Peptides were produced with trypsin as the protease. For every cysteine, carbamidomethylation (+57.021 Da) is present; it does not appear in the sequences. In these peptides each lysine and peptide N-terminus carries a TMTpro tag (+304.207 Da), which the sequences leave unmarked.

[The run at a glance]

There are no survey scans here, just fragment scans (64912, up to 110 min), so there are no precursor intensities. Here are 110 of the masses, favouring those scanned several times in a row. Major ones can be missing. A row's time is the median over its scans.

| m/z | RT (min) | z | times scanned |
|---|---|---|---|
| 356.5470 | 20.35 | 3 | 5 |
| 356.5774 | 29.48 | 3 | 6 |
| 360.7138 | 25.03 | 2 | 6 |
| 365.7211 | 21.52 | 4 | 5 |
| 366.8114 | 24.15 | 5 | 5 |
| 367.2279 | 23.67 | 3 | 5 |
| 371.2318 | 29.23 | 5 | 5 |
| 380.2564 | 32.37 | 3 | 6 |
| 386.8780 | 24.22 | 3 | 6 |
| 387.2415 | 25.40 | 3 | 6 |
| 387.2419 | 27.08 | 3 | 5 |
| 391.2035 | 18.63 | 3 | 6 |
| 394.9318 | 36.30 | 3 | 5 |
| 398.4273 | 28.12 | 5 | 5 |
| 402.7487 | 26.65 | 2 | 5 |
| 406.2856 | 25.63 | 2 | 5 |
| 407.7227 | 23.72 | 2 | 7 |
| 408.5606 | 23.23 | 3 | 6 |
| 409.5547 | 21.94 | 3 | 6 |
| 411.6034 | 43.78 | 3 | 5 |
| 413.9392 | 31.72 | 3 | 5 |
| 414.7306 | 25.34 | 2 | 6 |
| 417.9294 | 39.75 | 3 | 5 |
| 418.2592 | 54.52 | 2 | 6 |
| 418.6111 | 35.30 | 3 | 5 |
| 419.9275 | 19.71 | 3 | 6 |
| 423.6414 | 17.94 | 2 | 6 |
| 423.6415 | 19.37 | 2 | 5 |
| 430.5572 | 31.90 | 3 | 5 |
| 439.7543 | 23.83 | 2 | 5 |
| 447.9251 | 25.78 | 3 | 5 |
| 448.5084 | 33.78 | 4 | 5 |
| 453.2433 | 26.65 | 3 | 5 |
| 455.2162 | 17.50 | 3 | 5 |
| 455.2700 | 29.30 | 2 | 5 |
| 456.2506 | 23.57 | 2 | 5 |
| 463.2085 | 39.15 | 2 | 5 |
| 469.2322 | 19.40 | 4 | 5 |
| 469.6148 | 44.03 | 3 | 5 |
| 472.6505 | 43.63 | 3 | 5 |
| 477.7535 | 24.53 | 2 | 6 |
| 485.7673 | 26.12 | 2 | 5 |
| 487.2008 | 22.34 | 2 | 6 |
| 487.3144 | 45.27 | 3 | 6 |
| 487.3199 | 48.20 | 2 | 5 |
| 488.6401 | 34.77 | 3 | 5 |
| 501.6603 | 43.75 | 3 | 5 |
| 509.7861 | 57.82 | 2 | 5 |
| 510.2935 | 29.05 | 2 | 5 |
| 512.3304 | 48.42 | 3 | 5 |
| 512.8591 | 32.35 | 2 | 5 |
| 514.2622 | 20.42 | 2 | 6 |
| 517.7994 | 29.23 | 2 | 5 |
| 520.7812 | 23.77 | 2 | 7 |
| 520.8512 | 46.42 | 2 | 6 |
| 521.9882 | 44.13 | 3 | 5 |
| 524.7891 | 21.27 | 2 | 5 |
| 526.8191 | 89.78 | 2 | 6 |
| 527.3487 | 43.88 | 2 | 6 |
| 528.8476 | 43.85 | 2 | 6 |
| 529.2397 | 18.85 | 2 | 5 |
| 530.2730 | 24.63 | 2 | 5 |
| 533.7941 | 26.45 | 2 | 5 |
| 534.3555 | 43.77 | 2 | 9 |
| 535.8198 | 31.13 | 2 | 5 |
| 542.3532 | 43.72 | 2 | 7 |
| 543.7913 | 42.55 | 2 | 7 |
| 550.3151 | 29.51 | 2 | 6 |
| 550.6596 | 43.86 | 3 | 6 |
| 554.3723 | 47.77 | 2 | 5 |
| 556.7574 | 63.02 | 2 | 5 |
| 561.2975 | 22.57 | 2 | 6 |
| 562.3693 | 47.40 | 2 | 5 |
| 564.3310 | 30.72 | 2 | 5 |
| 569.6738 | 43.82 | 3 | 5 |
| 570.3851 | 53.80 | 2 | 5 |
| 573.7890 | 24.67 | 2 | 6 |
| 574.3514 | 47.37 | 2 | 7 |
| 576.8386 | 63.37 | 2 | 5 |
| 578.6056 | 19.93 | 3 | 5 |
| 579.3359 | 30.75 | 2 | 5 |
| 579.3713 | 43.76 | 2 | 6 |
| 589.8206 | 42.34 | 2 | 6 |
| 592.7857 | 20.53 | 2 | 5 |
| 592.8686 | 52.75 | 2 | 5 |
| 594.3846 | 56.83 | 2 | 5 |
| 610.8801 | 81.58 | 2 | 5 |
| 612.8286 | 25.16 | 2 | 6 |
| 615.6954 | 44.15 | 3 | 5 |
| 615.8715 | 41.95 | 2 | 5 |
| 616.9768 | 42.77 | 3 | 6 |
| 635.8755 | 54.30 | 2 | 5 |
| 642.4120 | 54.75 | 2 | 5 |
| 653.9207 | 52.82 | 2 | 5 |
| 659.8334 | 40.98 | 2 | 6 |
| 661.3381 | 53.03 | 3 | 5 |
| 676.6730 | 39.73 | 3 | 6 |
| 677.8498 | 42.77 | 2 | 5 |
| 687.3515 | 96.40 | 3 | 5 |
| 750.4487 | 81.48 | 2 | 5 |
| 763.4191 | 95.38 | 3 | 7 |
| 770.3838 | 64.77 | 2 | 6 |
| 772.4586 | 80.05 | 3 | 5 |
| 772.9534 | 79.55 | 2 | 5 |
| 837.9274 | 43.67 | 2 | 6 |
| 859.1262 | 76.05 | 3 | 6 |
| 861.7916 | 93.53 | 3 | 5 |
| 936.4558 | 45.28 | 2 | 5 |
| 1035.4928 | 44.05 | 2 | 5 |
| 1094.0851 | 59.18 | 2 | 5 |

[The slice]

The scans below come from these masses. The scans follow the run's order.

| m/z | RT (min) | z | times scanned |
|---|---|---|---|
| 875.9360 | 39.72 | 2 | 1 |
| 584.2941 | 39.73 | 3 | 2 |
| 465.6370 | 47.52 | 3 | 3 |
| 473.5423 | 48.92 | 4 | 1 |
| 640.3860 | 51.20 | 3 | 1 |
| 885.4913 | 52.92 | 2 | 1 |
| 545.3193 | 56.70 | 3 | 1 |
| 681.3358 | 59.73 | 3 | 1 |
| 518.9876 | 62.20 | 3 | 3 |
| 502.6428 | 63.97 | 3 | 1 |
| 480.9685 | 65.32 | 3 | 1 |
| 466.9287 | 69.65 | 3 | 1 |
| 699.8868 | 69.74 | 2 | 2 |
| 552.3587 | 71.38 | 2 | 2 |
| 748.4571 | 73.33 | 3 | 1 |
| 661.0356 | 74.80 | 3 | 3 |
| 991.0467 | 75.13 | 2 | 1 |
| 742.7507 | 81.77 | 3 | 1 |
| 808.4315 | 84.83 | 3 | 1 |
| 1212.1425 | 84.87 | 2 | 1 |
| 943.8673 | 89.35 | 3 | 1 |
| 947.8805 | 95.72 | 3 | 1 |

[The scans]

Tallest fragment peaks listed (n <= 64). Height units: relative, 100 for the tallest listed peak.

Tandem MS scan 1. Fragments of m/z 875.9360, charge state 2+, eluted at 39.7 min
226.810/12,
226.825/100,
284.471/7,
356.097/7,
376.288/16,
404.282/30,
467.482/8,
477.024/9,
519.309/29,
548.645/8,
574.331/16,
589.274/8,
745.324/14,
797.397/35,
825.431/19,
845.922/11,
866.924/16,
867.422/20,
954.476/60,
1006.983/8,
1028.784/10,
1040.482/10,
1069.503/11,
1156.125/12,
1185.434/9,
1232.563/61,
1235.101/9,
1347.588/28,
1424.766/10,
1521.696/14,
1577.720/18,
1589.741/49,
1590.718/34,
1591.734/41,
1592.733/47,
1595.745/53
Ranking:
  VDYDENHTGGAIR 0.99
Marked peaks:
226.810/12 = ?,
226.825/100 = ?,
284.471/7 = ?,
356.097/7 = ?,
376.288/16 = a1,
404.282/30 = b1,
467.482/8 = ?,
477.024/9 = ?,
519.309/29 = b2,
548.645/8 = ?,
574.331/16 = y6,
589.274/8 = b7(2+),
745.324/14 = ?,
797.397/35 = b4,
825.431/19 = y8,
845.922/11 = ?,
866.924/16 = parent-H2O(2+),
867.422/20 = parent-NH3(2+),
954.476/60 = y9,
1006.983/8 = ?,
1028.784/10 = ?,
1040.482/10 = b6,
1069.503/11 = y10,
1156.125/12 = ?,
1185.434/9 = ?,
1232.563/61 = y11,
1235.101/9 = ?,
1347.588/28 = y12,
1424.766/10 = ?,
1521.696/14 = ?,
1577.720/18 = ?,
1589.741/49 = ?,
1590.718/34 = ?,
1591.734/41 = ?,
1592.733/47 = ?,
1595.745/53 = ?

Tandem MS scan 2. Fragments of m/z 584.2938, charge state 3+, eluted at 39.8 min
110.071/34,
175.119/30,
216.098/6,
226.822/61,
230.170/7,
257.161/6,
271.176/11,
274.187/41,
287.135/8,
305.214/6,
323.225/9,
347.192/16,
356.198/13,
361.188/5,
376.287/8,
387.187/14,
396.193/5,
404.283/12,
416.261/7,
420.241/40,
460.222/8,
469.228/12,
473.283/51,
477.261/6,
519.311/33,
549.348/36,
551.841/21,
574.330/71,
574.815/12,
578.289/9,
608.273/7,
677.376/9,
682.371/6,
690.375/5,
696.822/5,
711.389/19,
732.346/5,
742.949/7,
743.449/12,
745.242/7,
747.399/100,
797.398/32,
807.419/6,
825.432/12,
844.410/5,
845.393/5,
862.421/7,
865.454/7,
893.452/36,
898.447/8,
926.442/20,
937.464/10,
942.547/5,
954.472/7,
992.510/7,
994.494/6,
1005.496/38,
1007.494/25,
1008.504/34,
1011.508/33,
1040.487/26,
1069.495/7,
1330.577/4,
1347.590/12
Same neutral mass as scan 1, at another charge and at about the same time. The peaks in common include that scan's b2, b4, b6, y6, y8, y9, y10 and y12.
Ranking:
  VDYDENHTGGAIR 0.99
Marked peaks:
110.071/34 = imm(H),
175.119/30 = y1,
216.098/6 = TGG internal,
226.822/61 = ?,
230.170/7 = ?,
257.161/6 = ?,
271.176/11 = y2-NH3,
274.187/41 = ?,
287.135/8 = TGGA internal,
305.214/6 = intact tag,
323.225/9 = ?,
347.192/16 = y7-H2O(2+),
356.198/13 = y7(2+),
361.188/5 = ?,
376.287/8 = a1,
387.187/14 = ?,
396.193/5 = ?,
404.283/12 = b1,
416.261/7 = y4,
420.241/40 = ?,
460.222/8 = ?,
469.228/12 = y9-NH3(2+),
473.283/51 = y5,
477.261/6 = ?,
519.311/33 = b2,
549.348/36 = ?,
551.841/21 = ?,
574.330/71 = y6,
574.815/12 = ?,
578.289/9 = parent-H2O(3+),
608.273/7 = y11-NH3(2+),
677.376/9 = ?,
682.371/6 = b3,
690.375/5 = ?,
696.822/5 = b10(2+),
711.389/19 = y7,
732.346/5 = b11(2+),
742.949/7 = ?,
743.449/12 = ?,
745.242/7 = ?,
747.399/100 = ?,
797.398/32 = b4,
807.419/6 = y8-H2O,
825.432/12 = y8,
844.410/5 = ?,
845.393/5 = ?,
862.421/7 = ?,
865.454/7 = ?,
893.452/36 = ?,
898.447/8 = a5,
926.442/20 = b5,
937.464/10 = ?,
942.547/5 = ?,
954.472/7 = y9,
992.510/7 = ?,
994.494/6 = ?,
1005.496/38 = ?,
1007.494/25 = ?,
1008.504/34 = ?,
1011.508/33 = ?,
1040.487/26 = b6,
1069.495/7 = y10,
1330.577/4 = ?,
1347.590/12 = y12

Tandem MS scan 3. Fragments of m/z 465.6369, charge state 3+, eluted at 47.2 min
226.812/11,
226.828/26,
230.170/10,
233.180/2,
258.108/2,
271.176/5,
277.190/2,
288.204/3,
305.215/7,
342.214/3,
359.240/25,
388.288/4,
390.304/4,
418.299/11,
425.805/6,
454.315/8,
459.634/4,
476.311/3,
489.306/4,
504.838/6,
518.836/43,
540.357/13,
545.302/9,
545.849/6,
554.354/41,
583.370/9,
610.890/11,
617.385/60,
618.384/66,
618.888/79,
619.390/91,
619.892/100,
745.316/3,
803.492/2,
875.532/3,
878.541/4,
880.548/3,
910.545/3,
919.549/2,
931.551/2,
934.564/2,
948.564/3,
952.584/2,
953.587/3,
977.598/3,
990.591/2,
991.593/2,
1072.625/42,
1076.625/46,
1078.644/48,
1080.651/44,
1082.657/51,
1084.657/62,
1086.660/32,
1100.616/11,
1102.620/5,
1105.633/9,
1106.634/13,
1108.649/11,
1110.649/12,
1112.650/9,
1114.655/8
Ranking:
  LKGEALR 0.99
Marked peaks:
226.812/11 = ?,
226.828/26 = ?,
230.170/10 = ?,
233.180/2 = ?,
258.108/2 = ?,
271.176/5 = y2-NH3,
277.190/2 = ?,
288.204/3 = y2,
305.215/7 = intact tag,
342.214/3 = y3-NH3,
359.240/25 = y3,
388.288/4 = ?,
390.304/4 = a1,
418.299/11 = b1,
425.805/6 = b2(2+),
454.315/8 = b3(2+),
459.634/4 = parent-H2O(3+),
476.311/3 = ?,
489.306/4 = y6(2+),
504.838/6 = ?,
518.836/43 = b4(2+),
540.357/13 = ?,
545.302/9 = y5,
545.849/6 = b5-NH3(2+),
554.354/41 = b5(2+),
583.370/9 = ?,
610.890/11 = b6(2+),
617.385/60 = ?,
618.384/66 = ?,
618.888/79 = ?,
619.390/91 = ?,
619.892/100 = ?,
745.316/3 = ?,
803.492/2 = ?,
875.532/3 = ?,
878.541/4 = ?,
880.548/3 = ?,
910.545/3 = ?,
919.549/2 = ?,
931.551/2 = ?,
934.564/2 = ?,
948.564/3 = ?,
952.584/2 = ?,
953.587/3 = ?,
977.598/3 = y6,
990.591/2 = ?,
991.593/2 = ?,
1072.625/42 = ?,
1076.625/46 = ?,
1078.644/48 = ?,
1080.651/44 = ?,
1082.657/51 = ?,
1084.657/62 = ?,
1086.660/32 = ?,
1100.616/11 = ?,
1102.620/5 = ?,
1105.633/9 = ?,
1106.634/13 = ?,
1108.649/11 = ?,
1110.649/12 = ?,
1112.650/9 = ?,
1114.655/8 = ?

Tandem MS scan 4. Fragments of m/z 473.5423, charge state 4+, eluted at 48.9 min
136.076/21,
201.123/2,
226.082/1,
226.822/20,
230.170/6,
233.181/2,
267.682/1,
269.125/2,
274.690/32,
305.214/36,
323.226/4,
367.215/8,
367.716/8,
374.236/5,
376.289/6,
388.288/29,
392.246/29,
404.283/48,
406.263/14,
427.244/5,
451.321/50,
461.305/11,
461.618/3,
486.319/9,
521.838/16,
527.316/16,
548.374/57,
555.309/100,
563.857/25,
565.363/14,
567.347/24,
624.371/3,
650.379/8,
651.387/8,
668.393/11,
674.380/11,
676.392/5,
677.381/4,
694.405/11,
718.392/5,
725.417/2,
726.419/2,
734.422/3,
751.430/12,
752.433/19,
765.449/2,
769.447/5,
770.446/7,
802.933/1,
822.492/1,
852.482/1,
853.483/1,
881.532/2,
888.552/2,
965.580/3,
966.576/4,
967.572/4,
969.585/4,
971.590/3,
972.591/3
Ranking:
  SYPIKENK 0.99
Marked peaks:
136.076/21 = imm(Y),
201.123/2 = ?,
226.082/1 = ?,
226.822/20 = ?,
230.170/6 = ?,
233.181/2 = ?,
267.682/1 = ?,
269.125/2 = ?,
274.690/32 = ?,
305.214/36 = intact tag,
323.226/4 = ?,
367.215/8 = ?,
367.716/8 = ?,
374.236/5 = ?,
376.289/6 = ?,
388.288/29 = ?,
392.246/29 = b1,
404.283/48 = ?,
406.263/14 = ?,
427.244/5 = ?,
451.321/50 = y1,
461.305/11 = ?,
461.618/3 = ?,
486.319/9 = ?,
521.838/16 = ?,
527.316/16 = a2,
548.374/57 = ?,
555.309/100 = b2,
563.857/25 = y4(2+),
565.363/14 = y2,
567.347/24 = ?,
624.371/3 = a3,
650.379/8 = ?,
651.387/8 = ?,
668.393/11 = ?,
674.380/11 = ?,
676.392/5 = y3-H2O,
677.381/4 = y3-NH3,
694.405/11 = y3,
718.392/5 = ?,
725.417/2 = ?,
726.419/2 = ?,
734.422/3 = ?,
751.430/12 = ?,
752.433/19 = ?,
765.449/2 = b4,
769.447/5 = ?,
770.446/7 = ?,
802.933/1 = ?,
822.492/1 = ?,
852.482/1 = ?,
853.483/1 = ?,
881.532/2 = ?,
888.552/2 = ?,
965.580/3 = ?,
966.576/4 = ?,
967.572/4 = ?,
969.585/4 = ?,
971.590/3 = ?,
972.591/3 = ?

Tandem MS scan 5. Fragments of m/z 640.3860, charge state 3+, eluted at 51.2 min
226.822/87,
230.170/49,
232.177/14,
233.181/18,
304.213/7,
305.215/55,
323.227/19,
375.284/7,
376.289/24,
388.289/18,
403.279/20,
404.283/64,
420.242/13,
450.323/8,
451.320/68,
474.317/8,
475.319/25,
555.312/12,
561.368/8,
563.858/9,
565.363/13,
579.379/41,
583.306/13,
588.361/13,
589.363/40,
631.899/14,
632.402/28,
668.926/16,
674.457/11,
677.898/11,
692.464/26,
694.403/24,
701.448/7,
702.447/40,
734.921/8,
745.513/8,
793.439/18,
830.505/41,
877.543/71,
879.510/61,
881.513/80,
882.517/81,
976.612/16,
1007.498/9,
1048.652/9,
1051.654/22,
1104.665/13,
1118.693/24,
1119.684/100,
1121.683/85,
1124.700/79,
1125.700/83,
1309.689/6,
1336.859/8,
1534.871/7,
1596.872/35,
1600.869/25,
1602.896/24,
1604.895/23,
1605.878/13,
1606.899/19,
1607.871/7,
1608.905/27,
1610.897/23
Ranking:
  S[Formyl]YPIKENK 0.40
Marked peaks:
226.822/87 = ?,
230.170/49 = ?,
232.177/14 = ?,
233.181/18 = ?,
304.213/7 = ?,
305.215/55 = intact tag,
323.227/19 = ?,
375.284/7 = ?,
376.289/24 = ?,
388.289/18 = ?,
403.279/20 = ?,
404.283/64 = ?,
420.242/13 = b1,
450.323/8 = ?,
451.320/68 = y1,
474.317/8 = ?,
475.319/25 = ?,
555.312/12 = a2,
561.368/8 = ?,
563.858/9 = y4(2+),
565.363/13 = y2,
579.379/41 = ?,
583.306/13 = b2,
588.361/13 = ?,
589.363/40 = ?,
631.899/14 = ?,
632.402/28 = ?,
668.926/16 = y6(2+),
674.457/11 = ?,
677.898/11 = b6(2+),
692.464/26 = ?,
694.403/24 = y3,
701.448/7 = ?,
702.447/40 = ?,
734.921/8 = b7(2+),
745.513/8 = ?,
793.439/18 = b4,
830.505/41 = ?,
877.543/71 = ?,
879.510/61 = ?,
881.513/80 = ?,
882.517/81 = ?,
976.612/16 = ?,
1007.498/9 = ?,
1048.652/9 = ?,
1051.654/22 = ?,
1104.665/13 = ?,
1118.693/24 = ?,
1119.684/100 = ?,
1121.683/85 = ?,
1124.700/79 = ?,
1125.700/83 = ?,
1309.689/6 = ?,
1336.859/8 = ?,
1534.871/7 = ?,
1596.872/35 = ?,
1600.869/25 = ?,
1602.896/24 = ?,
1604.895/23 = ?,
1605.878/13 = ?,
1606.899/19 = ?,
1607.871/7 = ?,
1608.905/27 = ?,
1610.897/23 = ?

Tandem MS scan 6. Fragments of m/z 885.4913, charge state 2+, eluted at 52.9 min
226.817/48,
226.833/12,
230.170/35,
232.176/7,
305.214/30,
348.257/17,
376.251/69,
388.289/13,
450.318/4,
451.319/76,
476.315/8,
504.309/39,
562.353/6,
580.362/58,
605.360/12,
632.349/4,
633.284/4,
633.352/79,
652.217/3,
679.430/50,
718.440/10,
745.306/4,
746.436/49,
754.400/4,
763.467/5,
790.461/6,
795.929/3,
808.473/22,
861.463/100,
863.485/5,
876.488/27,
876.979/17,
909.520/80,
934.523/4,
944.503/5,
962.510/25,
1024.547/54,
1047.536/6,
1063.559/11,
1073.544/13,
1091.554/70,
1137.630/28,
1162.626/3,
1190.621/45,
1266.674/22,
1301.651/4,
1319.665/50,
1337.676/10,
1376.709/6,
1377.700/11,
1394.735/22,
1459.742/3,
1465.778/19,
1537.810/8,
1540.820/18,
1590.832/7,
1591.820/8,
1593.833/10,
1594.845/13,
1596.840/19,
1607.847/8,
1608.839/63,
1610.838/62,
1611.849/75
Ranking:
  AQEIDTEVEK 0.99
Marked peaks:
226.817/48 = ?,
226.833/12 = ?,
230.170/35 = ?,
232.176/7 = ?,
305.214/30 = intact tag,
348.257/17 = a1,
376.251/69 = b1,
388.289/13 = ?,
450.318/4 = ?,
451.319/76 = y1,
476.315/8 = a2,
504.309/39 = b2,
562.353/6 = y2-H2O,
580.362/58 = y2,
605.360/12 = a3,
632.349/4 = ?,
633.284/4 = ?,
633.352/79 = b3,
652.217/3 = ?,
679.430/50 = y3,
718.440/10 = a4,
745.306/4 = ?,
746.436/49 = b4,
754.400/4 = ?,
763.467/5 = ?,
790.461/6 = y4-H2O,
795.929/3 = ?,
808.473/22 = y4,
861.463/100 = b5,
863.485/5 = ?,
876.488/27 = parent-H2O(2+),
876.979/17 = parent-NH3(2+),
909.520/80 = y5,
934.523/4 = ?,
944.503/5 = b6-H2O,
962.510/25 = b6,
1024.547/54 = y6,
1047.536/6 = ?,
1063.559/11 = a7,
1073.544/13 = b7-H2O,
1091.554/70 = b7,
1137.630/28 = y7,
1162.626/3 = a8,
1190.621/45 = b8,
1266.674/22 = y8,
1301.651/4 = b9-H2O,
1319.665/50 = b9,
1337.676/10 = ?,
1376.709/6 = y9-H2O,
1377.700/11 = y9-NH3,
1394.735/22 = y9,
1459.742/3 = ?,
1465.778/19 = ?,
1537.810/8 = ?,
1540.820/18 = ?,
1590.832/7 = ?,
1591.820/8 = ?,
1593.833/10 = ?,
1594.845/13 = ?,
1596.840/19 = ?,
1607.847/8 = ?,
1608.839/63 = ?,
1610.838/62 = ?,
1611.849/75 = ?

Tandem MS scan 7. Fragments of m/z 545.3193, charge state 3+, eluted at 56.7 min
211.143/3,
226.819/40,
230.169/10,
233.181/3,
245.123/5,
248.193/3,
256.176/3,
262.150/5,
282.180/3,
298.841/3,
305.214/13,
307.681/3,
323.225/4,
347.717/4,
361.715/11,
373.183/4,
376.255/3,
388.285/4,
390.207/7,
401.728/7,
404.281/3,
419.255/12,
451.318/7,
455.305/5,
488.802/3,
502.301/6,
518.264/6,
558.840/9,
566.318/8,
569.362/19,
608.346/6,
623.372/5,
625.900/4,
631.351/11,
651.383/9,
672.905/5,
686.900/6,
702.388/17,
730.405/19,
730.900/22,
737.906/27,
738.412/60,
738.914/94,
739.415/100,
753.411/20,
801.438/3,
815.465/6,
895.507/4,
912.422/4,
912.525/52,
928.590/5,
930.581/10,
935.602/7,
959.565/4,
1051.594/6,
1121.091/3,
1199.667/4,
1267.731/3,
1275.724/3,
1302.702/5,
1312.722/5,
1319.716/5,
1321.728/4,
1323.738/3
Ranking:
  NFRPLALQGASR 0.99
Marked peaks:
211.143/3 = ?,
226.819/40 = ?,
230.169/10 = ?,
233.181/3 = ?,
245.123/5 = y2-NH3,
248.193/3 = ?,
256.176/3 = ?,
262.150/5 = y2,
282.180/3 = PLA internal,
298.841/3 = ?,
305.214/13 = intact tag,
307.681/3 = ?,
323.225/4 = ?,
347.717/4 = ?,
361.715/11 = b3(2+),
373.183/4 = y4-NH3,
376.255/3 = ?,
388.285/4 = ?,
390.207/7 = y4,
401.728/7 = b4-NH3(2+),
404.281/3 = ?,
419.255/12 = b1,
451.318/7 = ?,
455.305/5 = ?,
488.802/3 = ?,
502.301/6 = b6(2+),
518.264/6 = y5,
558.840/9 = b7(2+),
566.318/8 = b2,
569.362/19 = ?,
608.346/6 = y11(2+),
623.372/5 = ?,
625.900/4 = ?,
631.351/11 = y6,
651.383/9 = b9(2+),
672.905/5 = ?,
686.900/6 = b10(2+),
702.388/17 = y7,
730.405/19 = b11(2+),
730.900/22 = b11(2+) iso1,
737.906/27 = ?,
738.412/60 = ?,
738.914/94 = ?,
739.415/100 = ?,
753.411/20 = ?,
801.438/3 = ?,
815.465/6 = y8,
895.507/4 = y9-NH3,
912.422/4 = ?,
912.525/52 = y9,
928.590/5 = ?,
930.581/10 = ?,
935.602/7 = ?,
959.565/4 = ?,
1051.594/6 = y10-NH3,
1121.091/3 = ?,
1199.667/4 = ?,
1267.731/3 = ?,
1275.724/3 = ?,
1302.702/5 = ?,
1312.722/5 = ?,
1319.716/5 = ?,
1321.728/4 = ?,
1323.738/3 = ?

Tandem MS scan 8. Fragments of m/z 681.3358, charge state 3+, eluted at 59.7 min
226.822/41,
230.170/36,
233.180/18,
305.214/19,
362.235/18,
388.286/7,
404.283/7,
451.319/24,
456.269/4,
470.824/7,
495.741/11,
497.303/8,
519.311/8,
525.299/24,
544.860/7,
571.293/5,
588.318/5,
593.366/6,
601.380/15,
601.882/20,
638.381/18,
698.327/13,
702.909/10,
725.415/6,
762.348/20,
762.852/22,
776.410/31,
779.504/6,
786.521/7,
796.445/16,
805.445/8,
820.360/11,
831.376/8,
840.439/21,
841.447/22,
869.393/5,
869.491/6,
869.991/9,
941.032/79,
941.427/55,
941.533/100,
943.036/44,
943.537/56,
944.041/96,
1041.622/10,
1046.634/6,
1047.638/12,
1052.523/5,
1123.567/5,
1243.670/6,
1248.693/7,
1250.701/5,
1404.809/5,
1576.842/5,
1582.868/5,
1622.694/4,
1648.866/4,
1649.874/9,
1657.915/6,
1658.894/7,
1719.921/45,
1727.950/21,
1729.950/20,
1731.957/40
Ranking:
  VDEAGFEAAMEEQRR 0.90
Marked peaks:
226.822/41 = ?,
230.170/36 = ?,
233.180/18 = ?,
305.214/19 = intact tag,
362.235/18 = ?,
388.286/7 = ?,
404.283/7 = b1,
451.319/24 = ?,
456.269/4 = ?,
470.824/7 = ?,
495.741/11 = y8(2+),
497.303/8 = ?,
519.311/8 = b2,
525.299/24 = ?,
544.860/7 = ?,
571.293/5 = y4-NH3,
588.318/5 = y4,
593.366/6 = ?,
601.380/15 = ?,
601.882/20 = ?,
638.381/18 = ?,
698.327/13 = ?,
702.909/10 = ?,
725.415/6 = ?,
762.348/20 = y13(2+),
762.852/22 = y13(2+) iso1,
776.410/31 = b5,
779.504/6 = ?,
786.521/7 = ?,
796.445/16 = ?,
805.445/8 = ?,
820.360/11 = ?,
831.376/8 = y6-NH3,
840.439/21 = ?,
841.447/22 = ?,
869.393/5 = ?,
869.491/6 = ?,
869.991/9 = ?,
941.032/79 = ?,
941.427/55 = ?,
941.533/100 = ?,
943.036/44 = ?,
943.537/56 = ?,
944.041/96 = ?,
1041.622/10 = ?,
1046.634/6 = ?,
1047.638/12 = ?,
1052.523/5 = b7,
1123.567/5 = b8,
1243.670/6 = ?,
1248.693/7 = ?,
1250.701/5 = ?,
1404.809/5 = ?,
1576.842/5 = ?,
1582.868/5 = ?,
1622.694/4 = ?,
1648.866/4 = ?,
1649.874/9 = ?,
1657.915/6 = ?,
1658.894/7 = ?,
1719.921/45 = ?,
1727.950/21 = ?,
1729.950/20 = ?,
1731.957/40 = ?

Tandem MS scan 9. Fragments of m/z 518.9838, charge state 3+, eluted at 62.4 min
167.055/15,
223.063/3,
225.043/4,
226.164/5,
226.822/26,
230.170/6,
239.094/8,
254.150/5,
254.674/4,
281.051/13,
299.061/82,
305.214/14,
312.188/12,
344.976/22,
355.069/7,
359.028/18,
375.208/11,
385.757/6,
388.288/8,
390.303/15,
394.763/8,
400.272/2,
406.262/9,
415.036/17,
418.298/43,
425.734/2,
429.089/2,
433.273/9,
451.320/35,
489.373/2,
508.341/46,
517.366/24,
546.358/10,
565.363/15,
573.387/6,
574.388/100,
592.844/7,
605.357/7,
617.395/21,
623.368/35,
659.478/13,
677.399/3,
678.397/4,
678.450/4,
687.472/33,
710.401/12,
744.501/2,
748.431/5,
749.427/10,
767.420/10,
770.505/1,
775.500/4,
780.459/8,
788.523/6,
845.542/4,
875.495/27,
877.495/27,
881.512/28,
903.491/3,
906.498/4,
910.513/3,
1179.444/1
Ranking:
  IVGITGSN[Deamidated]GK 0.99
Marked peaks:
167.055/15 = ?,
223.063/3 = ?,
225.043/4 = ?,
226.164/5 = y1(2+),
226.822/26 = ?,
230.170/6 = ?,
239.094/8 = ?,
254.150/5 = ?,
254.674/4 = y2(2+),
281.051/13 = ?,
299.061/82 = ?,
305.214/14 = intact tag,
312.188/12 = y3(2+),
344.976/22 = ?,
355.069/7 = ?,
359.028/18 = ?,
375.208/11 = y5-H2O(2+),
385.757/6 = ?,
388.288/8 = ?,
390.303/15 = a1,
394.763/8 = ?,
400.272/2 = ?,
406.262/9 = ?,
415.036/17 = ?,
418.298/43 = b1,
425.734/2 = y6-H2O(2+),
429.089/2 = ?,
433.273/9 = ?,
451.320/35 = y1,
489.373/2 = a2,
508.341/46 = y2,
517.366/24 = b2,
546.358/10 = ?,
565.363/15 = ?,
573.387/6 = ?,
574.388/100 = b3,
592.844/7 = ?,
605.357/7 = y3-H2O,
617.395/21 = ?,
623.368/35 = y3,
659.478/13 = a4,
677.399/3 = ?,
678.397/4 = ?,
678.450/4 = ?,
687.472/33 = b4,
710.401/12 = y4,
744.501/2 = ?,
748.431/5 = ?,
749.427/10 = ?,
767.420/10 = y5,
770.505/1 = b5-H2O,
775.500/4 = ?,
780.459/8 = ?,
788.523/6 = b5,
845.542/4 = b6,
875.495/27 = ?,
877.495/27 = ?,
881.512/28 = ?,
903.491/3 = ?,
906.498/4 = ?,
910.513/3 = ?,
1179.444/1 = ?

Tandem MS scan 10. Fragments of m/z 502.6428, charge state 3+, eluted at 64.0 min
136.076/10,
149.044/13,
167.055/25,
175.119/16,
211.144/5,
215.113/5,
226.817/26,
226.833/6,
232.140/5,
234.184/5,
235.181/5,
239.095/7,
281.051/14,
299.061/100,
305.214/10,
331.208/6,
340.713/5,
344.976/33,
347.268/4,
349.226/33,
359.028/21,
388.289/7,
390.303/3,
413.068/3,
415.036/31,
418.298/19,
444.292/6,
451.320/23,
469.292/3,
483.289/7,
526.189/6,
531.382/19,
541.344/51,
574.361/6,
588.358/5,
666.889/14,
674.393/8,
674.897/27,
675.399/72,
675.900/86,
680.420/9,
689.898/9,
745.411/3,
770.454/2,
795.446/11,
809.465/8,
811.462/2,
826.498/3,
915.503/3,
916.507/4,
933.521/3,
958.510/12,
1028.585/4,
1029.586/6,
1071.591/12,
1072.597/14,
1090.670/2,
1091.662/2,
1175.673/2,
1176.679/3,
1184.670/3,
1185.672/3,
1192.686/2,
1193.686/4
Ranking:
  LLYDRPLVGR 0.99
Marked peaks:
136.076/10 = imm(Y),
149.044/13 = ?,
167.055/25 = ?,
175.119/16 = y1,
211.144/5 = ?,
215.113/5 = y2-NH3,
226.817/26 = ?,
226.833/6 = ?,
232.140/5 = y2,
234.184/5 = ?,
235.181/5 = ?,
239.095/7 = ?,
281.051/14 = ?,
299.061/100 = ?,
305.214/10 = intact tag,
331.208/6 = y3,
340.713/5 = y6-NH3(2+),
344.976/33 = ?,
347.268/4 = ?,
349.226/33 = y6(2+),
359.028/21 = ?,
388.289/7 = ?,
390.303/3 = a1,
413.068/3 = ?,
415.036/31 = ?,
418.298/19 = b1,
444.292/6 = y4,
451.320/23 = ?,
469.292/3 = ?,
483.289/7 = b5(2+),
526.189/6 = ?,
531.382/19 = b2,
541.344/51 = y5,
574.361/6 = ?,
588.358/5 = b7(2+),
666.889/14 = ?,
674.393/8 = ?,
674.897/27 = ?,
675.399/72 = ?,
675.900/86 = ?,
680.420/9 = y6-NH3,
689.898/9 = ?,
745.411/3 = ?,
770.454/2 = ?,
795.446/11 = y7-NH3,
809.465/8 = b4,
811.462/2 = ?,
826.498/3 = ?,
915.503/3 = ?,
916.507/4 = ?,
933.521/3 = ?,
958.510/12 = y8-NH3,
1028.585/4 = ?,
1029.586/6 = ?,
1071.591/12 = y9-NH3,
1072.597/14 = y9-NH3 iso1,
1090.670/2 = ?,
1091.662/2 = ?,
1175.673/2 = ?,
1176.679/3 = ?,
1184.670/3 = ?,
1185.672/3 = ?,
1192.686/2 = ?,
1193.686/4 = ?

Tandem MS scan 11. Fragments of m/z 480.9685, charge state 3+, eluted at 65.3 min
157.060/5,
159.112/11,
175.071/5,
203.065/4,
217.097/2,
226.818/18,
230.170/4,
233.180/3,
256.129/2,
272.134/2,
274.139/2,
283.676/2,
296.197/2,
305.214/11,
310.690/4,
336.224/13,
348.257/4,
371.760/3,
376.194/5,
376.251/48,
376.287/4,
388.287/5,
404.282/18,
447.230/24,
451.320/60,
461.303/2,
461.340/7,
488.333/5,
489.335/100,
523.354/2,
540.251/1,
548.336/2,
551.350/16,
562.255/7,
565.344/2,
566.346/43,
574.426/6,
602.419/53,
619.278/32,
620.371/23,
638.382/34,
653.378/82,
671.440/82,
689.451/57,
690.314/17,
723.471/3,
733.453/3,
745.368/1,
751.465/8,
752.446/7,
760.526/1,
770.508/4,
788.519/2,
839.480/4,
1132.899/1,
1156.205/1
Ranking:
  ALLSVSDK 0.99
Marked peaks:
157.060/5 = ?,
159.112/11 = ?,
175.071/5 = SD-CO internal,
203.065/4 = SD internal,
217.097/2 = ?,
226.818/18 = ?,
230.170/4 = ?,
233.180/3 = ?,
256.129/2 = SVS-H2O internal,
272.134/2 = ?,
274.139/2 = SVS internal,
283.676/2 = y2(2+),
296.197/2 = ?,
305.214/11 = intact tag,
310.690/4 = ?,
336.224/13 = ?,
348.257/4 = a1,
371.760/3 = ?,
376.194/5 = ?,
376.251/48 = b1,
376.287/4 = ?,
388.287/5 = ?,
404.282/18 = ?,
447.230/24 = ?,
451.320/60 = y1,
461.303/2 = ?,
461.340/7 = a2,
488.333/5 = ?,
489.335/100 = b2,
523.354/2 = ?,
540.251/1 = ?,
548.336/2 = y2-H2O,
551.350/16 = ?,
562.255/7 = ?,
565.344/2 = ?,
566.346/43 = y2,
574.426/6 = a3,
602.419/53 = b3,
619.278/32 = ?,
620.371/23 = ?,
638.382/34 = ?,
653.378/82 = y3,
671.440/82 = b4-H2O,
689.451/57 = b4,
690.314/17 = ?,
723.471/3 = ?,
733.453/3 = ?,
745.368/1 = ?,
751.465/8 = ?,
752.446/7 = y4,
760.526/1 = a5,
770.508/4 = b5-H2O,
788.519/2 = b5,
839.480/4 = y5,
1132.899/1 = ?,
1156.205/1 = ?

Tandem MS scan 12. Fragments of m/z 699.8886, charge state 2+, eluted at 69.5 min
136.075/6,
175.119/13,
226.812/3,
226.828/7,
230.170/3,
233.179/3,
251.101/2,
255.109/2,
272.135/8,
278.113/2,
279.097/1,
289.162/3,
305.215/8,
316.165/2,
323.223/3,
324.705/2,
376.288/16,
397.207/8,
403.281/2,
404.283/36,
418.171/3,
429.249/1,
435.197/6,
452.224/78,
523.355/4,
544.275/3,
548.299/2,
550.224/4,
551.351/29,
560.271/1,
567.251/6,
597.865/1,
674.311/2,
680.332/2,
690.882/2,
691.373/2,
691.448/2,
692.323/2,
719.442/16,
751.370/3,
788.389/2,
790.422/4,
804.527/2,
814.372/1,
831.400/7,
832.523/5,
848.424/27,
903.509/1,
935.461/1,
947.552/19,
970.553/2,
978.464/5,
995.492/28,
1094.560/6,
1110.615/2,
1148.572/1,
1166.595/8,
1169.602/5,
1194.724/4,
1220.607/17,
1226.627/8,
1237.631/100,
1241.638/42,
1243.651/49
Ranking:
  VFPAIDYNR 0.99
Marked peaks:
136.075/6 = imm(Y),
175.119/13 = y1,
226.812/3 = ?,
226.828/7 = ?,
230.170/3 = ?,
233.179/3 = ?,
251.101/2 = DY-CO internal,
255.109/2 = ?,
272.135/8 = y2-NH3,
278.113/2 = YN internal,
279.097/1 = DY internal,
289.162/3 = y2,
305.215/8 = intact tag,
316.165/2 = FPA internal,
323.223/3 = ?,
324.705/2 = ?,
376.288/16 = a1,
397.207/8 = PAID internal,
403.281/2 = ?,
404.283/36 = b1,
418.171/3 = ?,
429.249/1 = FPAI internal,
435.197/6 = y3-NH3,
452.224/78 = y3,
523.355/4 = a2,
544.275/3 = ?,
548.299/2 = ?,
550.224/4 = y4-NH3,
551.351/29 = b2,
560.271/1 = PAIDY internal,
567.251/6 = y4,
597.865/1 = ?,
674.311/2 = PAIDYN internal,
680.332/2 = y5,
690.882/2 = parent-H2O(2+),
691.373/2 = parent-NH3(2+),
691.448/2 = a4,
692.323/2 = ?,
719.442/16 = b4,
751.370/3 = y6,
788.389/2 = ?,
790.422/4 = ?,
804.527/2 = a5,
814.372/1 = ?,
831.400/7 = y7-NH3,
832.523/5 = b5,
848.424/27 = y7,
903.509/1 = ?,
935.461/1 = ?,
947.552/19 = b6,
970.553/2 = ?,
978.464/5 = y8-NH3,
995.492/28 = y8,
1094.560/6 = ?,
1110.615/2 = b7,
1148.572/1 = ?,
1166.595/8 = ?,
1169.602/5 = ?,
1194.724/4 = ?,
1220.607/17 = ?,
1226.627/8 = ?,
1237.631/100 = ?,
1241.638/42 = ?,
1243.651/49 = ?

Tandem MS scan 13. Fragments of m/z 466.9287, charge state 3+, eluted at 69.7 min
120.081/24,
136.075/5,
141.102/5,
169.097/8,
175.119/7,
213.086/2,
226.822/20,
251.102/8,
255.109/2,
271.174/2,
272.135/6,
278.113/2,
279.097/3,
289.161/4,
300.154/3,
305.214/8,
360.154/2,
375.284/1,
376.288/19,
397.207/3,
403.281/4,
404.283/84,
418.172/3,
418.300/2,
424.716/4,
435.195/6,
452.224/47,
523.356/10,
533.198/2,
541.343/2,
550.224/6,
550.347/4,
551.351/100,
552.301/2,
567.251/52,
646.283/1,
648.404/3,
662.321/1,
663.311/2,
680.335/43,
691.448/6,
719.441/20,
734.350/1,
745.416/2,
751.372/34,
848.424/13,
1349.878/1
Same neutral mass as scan 12, at another charge and at about the same time. Recurring here: that scan's b4, y1, y2, y3, y4, y5, y6 and y7.
Ranking:
  VFPAIDYNR 0.99
Marked peaks:
120.081/24 = imm(F),
136.075/5 = imm(Y),
141.102/5 = PA-CO internal,
169.097/8 = PA internal,
175.119/7 = y1,
213.086/2 = ?,
226.822/20 = ?,
251.102/8 = DY-CO internal,
255.109/2 = ?,
271.174/2 = ?,
272.135/6 = y2-NH3,
278.113/2 = YN internal,
279.097/3 = DY internal,
289.161/4 = y2,
300.154/3 = AID internal,
305.214/8 = intact tag,
360.154/2 = ?,
375.284/1 = ?,
376.288/19 = a1,
397.207/3 = PAID internal,
403.281/4 = ?,
404.283/84 = b1,
418.172/3 = ?,
418.300/2 = ?,
424.716/4 = y7(2+),
435.195/6 = y3-NH3,
452.224/47 = y3,
523.356/10 = a2,
533.198/2 = ?,
541.343/2 = ?,
550.224/6 = y4-NH3,
550.347/4 = ?,
551.351/100 = b2,
552.301/2 = ?,
567.251/52 = y4,
646.283/1 = ?,
648.404/3 = b3,
662.321/1 = y5-H2O,
663.311/2 = y5-NH3,
680.335/43 = y5,
691.448/6 = a4,
719.441/20 = b4,
734.350/1 = y6-NH3,
745.416/2 = ?,
751.372/34 = y6,
848.424/13 = y7,
1349.878/1 = ?

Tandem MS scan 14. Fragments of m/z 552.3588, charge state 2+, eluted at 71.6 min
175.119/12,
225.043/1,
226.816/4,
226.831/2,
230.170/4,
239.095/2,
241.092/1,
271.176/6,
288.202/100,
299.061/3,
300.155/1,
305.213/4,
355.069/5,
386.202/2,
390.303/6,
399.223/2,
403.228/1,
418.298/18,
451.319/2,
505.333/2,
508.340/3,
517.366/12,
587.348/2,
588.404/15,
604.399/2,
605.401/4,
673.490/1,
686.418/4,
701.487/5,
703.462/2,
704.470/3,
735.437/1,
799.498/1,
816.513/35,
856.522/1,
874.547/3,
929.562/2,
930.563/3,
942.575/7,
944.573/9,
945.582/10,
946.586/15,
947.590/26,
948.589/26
Ranking:
  IVAIDLR 0.65
  IVAIDIR 0.30
These differ only by I and L, which have the same mass.
Marked peaks for the first candidate:
175.119/12 = y1,
225.043/1 = ?,
226.816/4 = ?,
226.831/2 = ?,
230.170/4 = ?,
239.095/2 = ?,
241.092/1 = ?,
271.176/6 = y2-NH3,
288.202/100 = y2,
299.061/3 = ?,
300.155/1 = AID internal,
305.213/4 = intact tag,
355.069/5 = ?,
386.202/2 = y3-NH3,
390.303/6 = a1,
399.223/2 = VAID internal,
403.228/1 = y3,
418.298/18 = b1,
451.319/2 = ?,
505.333/2 = ?,
508.340/3 = ?,
517.366/12 = b2,
587.348/2 = y5,
588.404/15 = b3,
604.399/2 = ?,
605.401/4 = ?,
673.490/1 = a4,
686.418/4 = y6,
701.487/5 = b4,
703.462/2 = ?,
704.470/3 = ?,
735.437/1 = ?,
799.498/1 = ?,
816.513/35 = b5,
856.522/1 = ?,
874.547/3 = ?,
929.562/2 = ?,
930.563/3 = ?,
942.575/7 = ?,
944.573/9 = ?,
945.582/10 = ?,
946.586/15 = ?,
947.590/26 = ?,
948.589/26 = ?

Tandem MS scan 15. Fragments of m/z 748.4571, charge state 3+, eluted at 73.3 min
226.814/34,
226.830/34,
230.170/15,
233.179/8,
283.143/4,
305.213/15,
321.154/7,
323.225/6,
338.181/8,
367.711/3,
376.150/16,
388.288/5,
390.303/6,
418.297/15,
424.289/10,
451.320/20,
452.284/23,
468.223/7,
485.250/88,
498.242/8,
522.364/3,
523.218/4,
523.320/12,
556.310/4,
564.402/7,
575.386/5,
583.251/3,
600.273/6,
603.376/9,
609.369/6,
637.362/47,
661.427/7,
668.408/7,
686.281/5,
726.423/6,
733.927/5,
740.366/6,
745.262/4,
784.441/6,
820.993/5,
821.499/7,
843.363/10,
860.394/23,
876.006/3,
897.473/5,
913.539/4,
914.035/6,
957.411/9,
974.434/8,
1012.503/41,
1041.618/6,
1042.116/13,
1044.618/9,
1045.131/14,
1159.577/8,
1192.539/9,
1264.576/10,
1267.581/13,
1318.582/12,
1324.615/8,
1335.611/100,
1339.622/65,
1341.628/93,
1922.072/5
Ranking:
  IGQPFKGDDILK 0.90
Marked peaks:
226.814/34 = ?,
226.830/34 = ?,
230.170/15 = ?,
233.179/8 = ?,
283.143/4 = ?,
305.213/15 = intact tag,
321.154/7 = ?,
323.225/6 = ?,
338.181/8 = ?,
367.711/3 = ?,
376.150/16 = ?,
388.288/5 = ?,
390.303/6 = a1,
418.297/15 = b1,
424.289/10 = ?,
451.320/20 = y1,
452.284/23 = ?,
468.223/7 = ?,
485.250/88 = ?,
498.242/8 = ?,
522.364/3 = ?,
523.218/4 = ?,
523.320/12 = ?,
556.310/4 = ?,
564.402/7 = y2,
575.386/5 = a3,
583.251/3 = ?,
600.273/6 = ?,
603.376/9 = b3,
609.369/6 = ?,
637.362/47 = ?,
661.427/7 = ?,
668.408/7 = ?,
686.281/5 = ?,
726.423/6 = b8(2+),
733.927/5 = ?,
740.366/6 = ?,
745.262/4 = ?,
784.441/6 = ?,
820.993/5 = y9(2+),
821.499/7 = y9(2+) iso1,
843.363/10 = ?,
860.394/23 = ?,
876.006/3 = ?,
897.473/5 = ?,
913.539/4 = y11(2+),
914.035/6 = y11(2+) iso1,
957.411/9 = ?,
974.434/8 = ?,
1012.503/41 = ?,
1041.618/6 = ?,
1042.116/13 = ?,
1044.618/9 = ?,
1045.131/14 = ?,
1159.577/8 = ?,
1192.539/9 = ?,
1264.576/10 = ?,
1267.581/13 = ?,
1318.582/12 = ?,
1324.615/8 = ?,
1335.611/100 = ?,
1339.622/65 = ?,
1341.628/93 = ?,
1922.072/5 = ?
Probably mixed in: FANPYDFYR, 2+, precursor 748.88. Ions: y2 338.181, y3 485.250, b2 523.320, y4 600.273, b3 637.362, y6 860.394, b5 897.473, y7 974.434, b6 1012.503, b7 1159.577

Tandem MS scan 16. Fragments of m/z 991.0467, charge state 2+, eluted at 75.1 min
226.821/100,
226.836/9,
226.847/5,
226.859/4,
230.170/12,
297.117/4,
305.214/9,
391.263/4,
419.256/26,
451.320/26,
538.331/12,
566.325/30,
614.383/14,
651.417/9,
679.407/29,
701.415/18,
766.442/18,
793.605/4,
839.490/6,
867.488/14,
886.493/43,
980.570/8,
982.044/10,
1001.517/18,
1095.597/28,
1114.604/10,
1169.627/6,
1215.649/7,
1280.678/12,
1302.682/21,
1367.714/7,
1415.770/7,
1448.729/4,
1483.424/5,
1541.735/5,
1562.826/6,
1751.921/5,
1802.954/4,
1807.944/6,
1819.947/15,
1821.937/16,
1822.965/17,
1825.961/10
Ranking:
  NFISTLDGQSYK 0.99
Marked peaks:
226.821/100 = ?,
226.836/9 = ?,
226.847/5 = ?,
226.859/4 = ?,
230.170/12 = ?,
297.117/4 = ?,
305.214/9 = intact tag,
391.263/4 = a1,
419.256/26 = b1,
451.320/26 = y1,
538.331/12 = a2,
566.325/30 = b2,
614.383/14 = y2,
651.417/9 = a3,
679.407/29 = b3,
701.415/18 = y3,
766.442/18 = b4,
793.605/4 = ?,
839.490/6 = a5,
867.488/14 = b5,
886.493/43 = y5,
980.570/8 = b6,
982.044/10 = parent-H2O(2+),
1001.517/18 = y6,
1095.597/28 = b7,
1114.604/10 = y7,
1169.627/6 = ?,
1215.649/7 = y8,
1280.678/12 = b9,
1302.682/21 = y9,
1367.714/7 = b10,
1415.770/7 = y10,
1448.729/4 = ?,
1483.424/5 = ?,
1541.735/5 = ?,
1562.826/6 = y11,
1751.921/5 = ?,
1802.954/4 = ?,
1807.944/6 = ?,
1819.947/15 = ?,
1821.937/16 = ?,
1822.965/17 = ?,
1825.961/10 = ?

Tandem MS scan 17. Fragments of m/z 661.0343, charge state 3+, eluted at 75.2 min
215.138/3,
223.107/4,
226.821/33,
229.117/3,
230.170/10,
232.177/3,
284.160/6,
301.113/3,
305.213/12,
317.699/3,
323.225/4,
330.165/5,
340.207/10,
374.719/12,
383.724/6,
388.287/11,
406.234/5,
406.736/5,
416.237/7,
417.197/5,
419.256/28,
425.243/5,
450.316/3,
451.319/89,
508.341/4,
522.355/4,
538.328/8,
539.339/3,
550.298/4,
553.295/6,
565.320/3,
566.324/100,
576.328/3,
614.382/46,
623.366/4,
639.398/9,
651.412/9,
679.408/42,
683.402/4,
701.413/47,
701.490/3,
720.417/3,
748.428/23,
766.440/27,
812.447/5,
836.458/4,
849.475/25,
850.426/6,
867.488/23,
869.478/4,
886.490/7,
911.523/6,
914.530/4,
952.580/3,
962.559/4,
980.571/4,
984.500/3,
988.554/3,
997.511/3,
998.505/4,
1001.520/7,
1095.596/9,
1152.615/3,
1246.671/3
Same neutral mass as scan 16, at another charge and at about the same time. Recurring here: that scan's b5, b6, b7, y1, y2, y3, y5 and y6.
Ranking:
  NFISTLDGQSYK 0.99
Marked peaks:
215.138/3 = TL internal,
223.107/4 = ?,
226.821/33 = ?,
229.117/3 = LD internal,
230.170/10 = ?,
232.177/3 = ?,
284.160/6 = ?,
301.113/3 = DGQ internal,
305.213/12 = intact tag,
317.699/3 = ?,
323.225/4 = ?,
330.165/5 = TLD internal,
340.207/10 = ?,
374.719/12 = ?,
383.724/6 = ?,
388.287/11 = ?,
406.234/5 = y4-H2O(2+),
406.736/5 = ?,
416.237/7 = ?,
417.197/5 = STLD internal,
419.256/28 = b1,
425.243/5 = ?,
450.316/3 = ?,
451.319/89 = y1,
508.341/4 = ?,
522.355/4 = ?,
538.328/8 = a2,
539.339/3 = ?,
550.298/4 = ?,
553.295/6 = ?,
565.320/3 = ?,
566.324/100 = b2,
576.328/3 = ?,
614.382/46 = y2,
623.366/4 = ?,
639.398/9 = ?,
651.412/9 = a3,
679.408/42 = b3,
683.402/4 = y3-H2O,
701.413/47 = y3,
701.490/3 = ?,
720.417/3 = ?,
748.428/23 = b4-H2O,
766.440/27 = b4,
812.447/5 = y4-NH3,
836.458/4 = ?,
849.475/25 = b5-H2O,
850.426/6 = ?,
867.488/23 = b5,
869.478/4 = ?,
886.490/7 = y5,
911.523/6 = ?,
914.530/4 = ?,
952.580/3 = a6,
962.559/4 = b6-H2O,
980.571/4 = b6,
984.500/3 = y6-NH3,
988.554/3 = ?,
997.511/3 = ?,
998.505/4 = ?,
1001.520/7 = y6,
1095.596/9 = b7,
1152.615/3 = b8,
1246.671/3 = ?

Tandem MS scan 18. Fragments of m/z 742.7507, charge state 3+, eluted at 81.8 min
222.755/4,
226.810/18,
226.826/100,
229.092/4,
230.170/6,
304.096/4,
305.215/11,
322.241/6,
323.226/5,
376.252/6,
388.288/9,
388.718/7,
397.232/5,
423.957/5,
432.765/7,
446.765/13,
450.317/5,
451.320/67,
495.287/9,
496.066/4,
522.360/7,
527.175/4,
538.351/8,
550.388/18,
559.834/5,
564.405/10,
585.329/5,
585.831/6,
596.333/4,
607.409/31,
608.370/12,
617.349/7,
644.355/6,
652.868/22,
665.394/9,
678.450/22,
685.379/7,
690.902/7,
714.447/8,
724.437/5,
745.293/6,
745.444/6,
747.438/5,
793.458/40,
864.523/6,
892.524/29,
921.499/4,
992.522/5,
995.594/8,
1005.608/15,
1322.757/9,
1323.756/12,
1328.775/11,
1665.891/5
Ranking:
  W[Trp->Kynurenin]IGQVLNNAEDAGVK 0.90
Marked peaks:
222.755/4 = ?,
226.810/18 = ?,
226.826/100 = ?,
229.092/4 = ?,
230.170/6 = ?,
304.096/4 = ?,
305.215/11 = intact tag,
322.241/6 = ?,
323.226/5 = ?,
376.252/6 = ?,
388.288/9 = ?,
388.718/7 = ?,
397.232/5 = ?,
423.957/5 = ?,
432.765/7 = ?,
446.765/13 = ?,
450.317/5 = ?,
451.320/67 = y1,
495.287/9 = b1,
496.066/4 = ?,
522.360/7 = ?,
527.175/4 = ?,
538.351/8 = ?,
550.388/18 = y2,
559.834/5 = ?,
564.405/10 = ?,
585.329/5 = ?,
585.831/6 = ?,
596.333/4 = ?,
607.409/31 = y3,
608.370/12 = b2,
617.349/7 = ?,
644.355/6 = ?,
652.868/22 = ?,
665.394/9 = b3,
678.450/22 = y4,
685.379/7 = ?,
690.902/7 = ?,
714.447/8 = ?,
724.437/5 = ?,
745.293/6 = ?,
745.444/6 = ?,
747.438/5 = ?,
793.458/40 = b4,
864.523/6 = a5,
892.524/29 = b5,
921.499/4 = ?,
992.522/5 = ?,
995.594/8 = ?,
1005.608/15 = b6,
1322.757/9 = ?,
1323.756/12 = ?,
1328.775/11 = ?,
1665.891/5 = ?

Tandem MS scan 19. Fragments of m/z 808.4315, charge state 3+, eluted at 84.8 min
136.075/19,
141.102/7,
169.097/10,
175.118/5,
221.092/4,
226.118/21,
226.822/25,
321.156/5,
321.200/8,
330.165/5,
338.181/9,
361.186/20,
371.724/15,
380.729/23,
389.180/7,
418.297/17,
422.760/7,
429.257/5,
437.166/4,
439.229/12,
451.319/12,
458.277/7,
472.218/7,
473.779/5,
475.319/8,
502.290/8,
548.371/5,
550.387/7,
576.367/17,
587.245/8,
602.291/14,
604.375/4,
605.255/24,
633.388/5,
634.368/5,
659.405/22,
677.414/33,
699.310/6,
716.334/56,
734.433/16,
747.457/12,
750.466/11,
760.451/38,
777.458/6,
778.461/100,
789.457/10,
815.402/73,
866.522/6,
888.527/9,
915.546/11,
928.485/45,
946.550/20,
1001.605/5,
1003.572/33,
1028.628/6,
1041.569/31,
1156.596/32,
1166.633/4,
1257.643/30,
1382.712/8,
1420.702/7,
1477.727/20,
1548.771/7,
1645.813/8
Ranking:
  LGTTTPAGYTDLLVNYTYR 0.99
Marked peaks:
136.075/19 = imm(Y),
141.102/7 = PA-CO internal,
169.097/10 = PA internal,
175.118/5 = y1,
221.092/4 = GY internal,
226.118/21 = PAG internal,
226.822/25 = ?,
321.156/5 = y2-NH3,
321.200/8 = ?,
330.165/5 = TDL internal,
338.181/9 = y2,
361.186/20 = ?,
371.724/15 = ?,
380.729/23 = ?,
389.180/7 = PAGY internal,
418.297/17 = b1,
422.760/7 = ?,
429.257/5 = ?,
437.166/4 = GYTD internal,
439.229/12 = y3,
451.319/12 = ?,
458.277/7 = ?,
472.218/7 = ?,
473.779/5 = ?,
475.319/8 = b2,
502.290/8 = ?,
548.371/5 = a3,
550.387/7 = ?,
576.367/17 = b3,
587.245/8 = ?,
602.291/14 = y4,
604.375/4 = ?,
605.255/24 = PAGYTD internal,
633.388/5 = ?,
634.368/5 = ?,
659.405/22 = b4-H2O,
677.414/33 = b4,
699.310/6 = y5-NH3,
716.334/56 = y5,
734.433/16 = ?,
747.457/12 = ?,
750.466/11 = a5,
760.451/38 = b5-H2O,
777.458/6 = ?,
778.461/100 = b5,
789.457/10 = ?,
815.402/73 = y6,
866.522/6 = ?,
888.527/9 = ?,
915.546/11 = ?,
928.485/45 = y7,
946.550/20 = b7,
1001.605/5 = ?,
1003.572/33 = b8,
1028.628/6 = ?,
1041.569/31 = y8,
1156.596/32 = y9,
1166.633/4 = b9,
1257.643/30 = y10,
1382.712/8 = b11,
1420.702/7 = y11,
1477.727/20 = y12,
1548.771/7 = y13,
1645.813/8 = y14

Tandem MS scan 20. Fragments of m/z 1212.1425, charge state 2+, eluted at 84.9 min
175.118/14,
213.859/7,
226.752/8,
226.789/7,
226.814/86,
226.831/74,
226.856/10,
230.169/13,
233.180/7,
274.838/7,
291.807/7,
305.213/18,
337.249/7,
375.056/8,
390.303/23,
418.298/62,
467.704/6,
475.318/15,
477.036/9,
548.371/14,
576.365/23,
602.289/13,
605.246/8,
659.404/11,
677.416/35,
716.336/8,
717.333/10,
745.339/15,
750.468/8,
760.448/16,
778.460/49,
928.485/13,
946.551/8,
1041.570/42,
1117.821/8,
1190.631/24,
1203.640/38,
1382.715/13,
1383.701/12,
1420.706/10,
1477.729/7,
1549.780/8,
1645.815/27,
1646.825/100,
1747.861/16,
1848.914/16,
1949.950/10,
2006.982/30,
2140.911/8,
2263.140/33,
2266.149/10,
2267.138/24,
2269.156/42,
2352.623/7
The same neutral mass as scan 19, at another charge and at about the same time. The peaks in common include scan 19's y1, y4, y5, y7, y8, y11, y12 and y14.
Ranking:
  LGTTTPAGYTDLLVNYTYR 0.99
Marked peaks:
175.118/14 = y1,
213.859/7 = ?,
226.752/8 = ?,
226.789/7 = ?,
226.814/86 = ?,
226.831/74 = ?,
226.856/10 = ?,
230.169/13 = ?,
233.180/7 = ?,
274.838/7 = ?,
291.807/7 = ?,
305.213/18 = intact tag,
337.249/7 = ?,
375.056/8 = ?,
390.303/23 = a1,
418.298/62 = b1,
467.704/6 = ?,
475.318/15 = b2,
477.036/9 = ?,
548.371/14 = a3,
576.365/23 = b3,
602.289/13 = y4,
605.246/8 = ?,
659.404/11 = b4-H2O,
677.416/35 = b4,
716.336/8 = y5,
717.333/10 = ?,
745.339/15 = ?,
750.468/8 = a5,
760.448/16 = b5-H2O,
778.460/49 = b5,
928.485/13 = y7,
946.551/8 = b7,
1041.570/42 = y8,
1117.821/8 = ?,
1190.631/24 = ?,
1203.640/38 = ?,
1382.715/13 = b11,
1383.701/12 = ?,
1420.706/10 = y11,
1477.729/7 = y12,
1549.780/8 = ?,
1645.815/27 = y14,
1646.825/100 = ?,
1747.861/16 = ?,
1848.914/16 = ?,
1949.950/10 = ?,
2006.982/30 = ?,
2140.911/8 = ?,
2263.140/33 = ?,
2266.149/10 = ?,
2267.138/24 = ?,
2269.156/42 = ?,
2352.623/7 = ?

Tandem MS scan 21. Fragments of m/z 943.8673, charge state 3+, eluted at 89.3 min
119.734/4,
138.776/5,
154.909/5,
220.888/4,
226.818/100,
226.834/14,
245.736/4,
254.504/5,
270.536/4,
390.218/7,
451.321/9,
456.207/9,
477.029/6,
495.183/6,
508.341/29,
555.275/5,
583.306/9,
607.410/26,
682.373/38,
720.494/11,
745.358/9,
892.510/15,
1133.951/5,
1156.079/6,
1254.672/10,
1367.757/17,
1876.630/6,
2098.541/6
Ranking:
  DYVPLFTNIPTEQVSTIVGK 0.90
Marked peaks:
119.734/4 = ?,
138.776/5 = ?,
154.909/5 = ?,
220.888/4 = ?,
226.818/100 = ?,
226.834/14 = ?,
245.736/4 = ?,
254.504/5 = ?,
270.536/4 = ?,
390.218/7 = ?,
451.321/9 = y1,
456.207/9 = PTEQ internal,
477.029/6 = ?,
495.183/6 = ?,
508.341/29 = y2,
555.275/5 = PTEQV internal,
583.306/9 = b2,
607.410/26 = y3,
682.373/38 = b3,
720.494/11 = y4,
745.358/9 = ?,
892.510/15 = b5,
1133.951/5 = ?,
1156.079/6 = ?,
1254.672/10 = b8,
1367.757/17 = b9,
1876.630/6 = ?,
2098.541/6 = ?

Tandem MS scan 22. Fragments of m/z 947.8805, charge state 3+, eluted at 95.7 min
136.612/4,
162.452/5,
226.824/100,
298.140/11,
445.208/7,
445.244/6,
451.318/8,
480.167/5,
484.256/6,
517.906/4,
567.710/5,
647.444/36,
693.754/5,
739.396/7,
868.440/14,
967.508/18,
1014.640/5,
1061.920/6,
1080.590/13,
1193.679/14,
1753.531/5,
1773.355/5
Ranking:
  ATFDEVILPIYAPAEFIPVK 0.90
Marked peaks:
136.612/4 = ?,
162.452/5 = ?,
226.824/100 = ?,
298.140/11 = PAE internal,
445.208/7 = PAEF internal,
445.244/6 = PIYA internal,
451.318/8 = y1,
480.167/5 = ?,
484.256/6 = ?,
517.906/4 = ?,
567.710/5 = ?,
647.444/36 = y3,
693.754/5 = ?,
739.396/7 = b4,
868.440/14 = b5,
967.508/18 = b6,
1014.640/5 = ?,
1061.920/6 = ?,
1080.590/13 = b7,
1193.679/14 = b8,
1753.531/5 = ?,
1773.355/5 = ?

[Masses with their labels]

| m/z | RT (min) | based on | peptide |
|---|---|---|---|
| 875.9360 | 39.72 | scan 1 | VDYDENHTGGAIR |
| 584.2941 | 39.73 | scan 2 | VDYDENHTGGAIR |
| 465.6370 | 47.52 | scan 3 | LKGEALR |
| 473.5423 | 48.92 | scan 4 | SYPIKENK |
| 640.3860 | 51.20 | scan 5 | S[Formyl]YPIKENK (only a guess) |
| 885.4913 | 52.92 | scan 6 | AQEIDTEVEK |
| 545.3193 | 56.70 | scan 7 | NFRPLALQGASR |
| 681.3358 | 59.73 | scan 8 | VDEAGFEAAMEEQRR |
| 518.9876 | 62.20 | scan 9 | IVGITGSN[Deamidated]GK |
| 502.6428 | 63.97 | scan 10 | LLYDRPLVGR |
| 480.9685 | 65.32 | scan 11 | ALLSVSDK |
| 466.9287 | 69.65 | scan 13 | VFPAIDYNR |
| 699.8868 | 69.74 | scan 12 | VFPAIDYNR |
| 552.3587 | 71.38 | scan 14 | IVAIDLR (I or L uncertain) |
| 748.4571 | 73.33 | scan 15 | IGQPFKGDDILK |
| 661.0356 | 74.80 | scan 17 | NFISTLDGQSYK |
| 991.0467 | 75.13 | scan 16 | NFISTLDGQSYK |
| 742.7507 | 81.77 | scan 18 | W[Trp->Kynurenin]IGQVLNNAEDAGVK |
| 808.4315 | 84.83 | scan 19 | LGTTTPAGYTDLLVNYTYR |
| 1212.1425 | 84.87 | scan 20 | LGTTTPAGYTDLLVNYTYR |
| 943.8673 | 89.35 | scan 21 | DYVPLFTNIPTEQVSTIVGK |
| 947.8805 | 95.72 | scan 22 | ATFDEVILPIYAPAEFIPVK |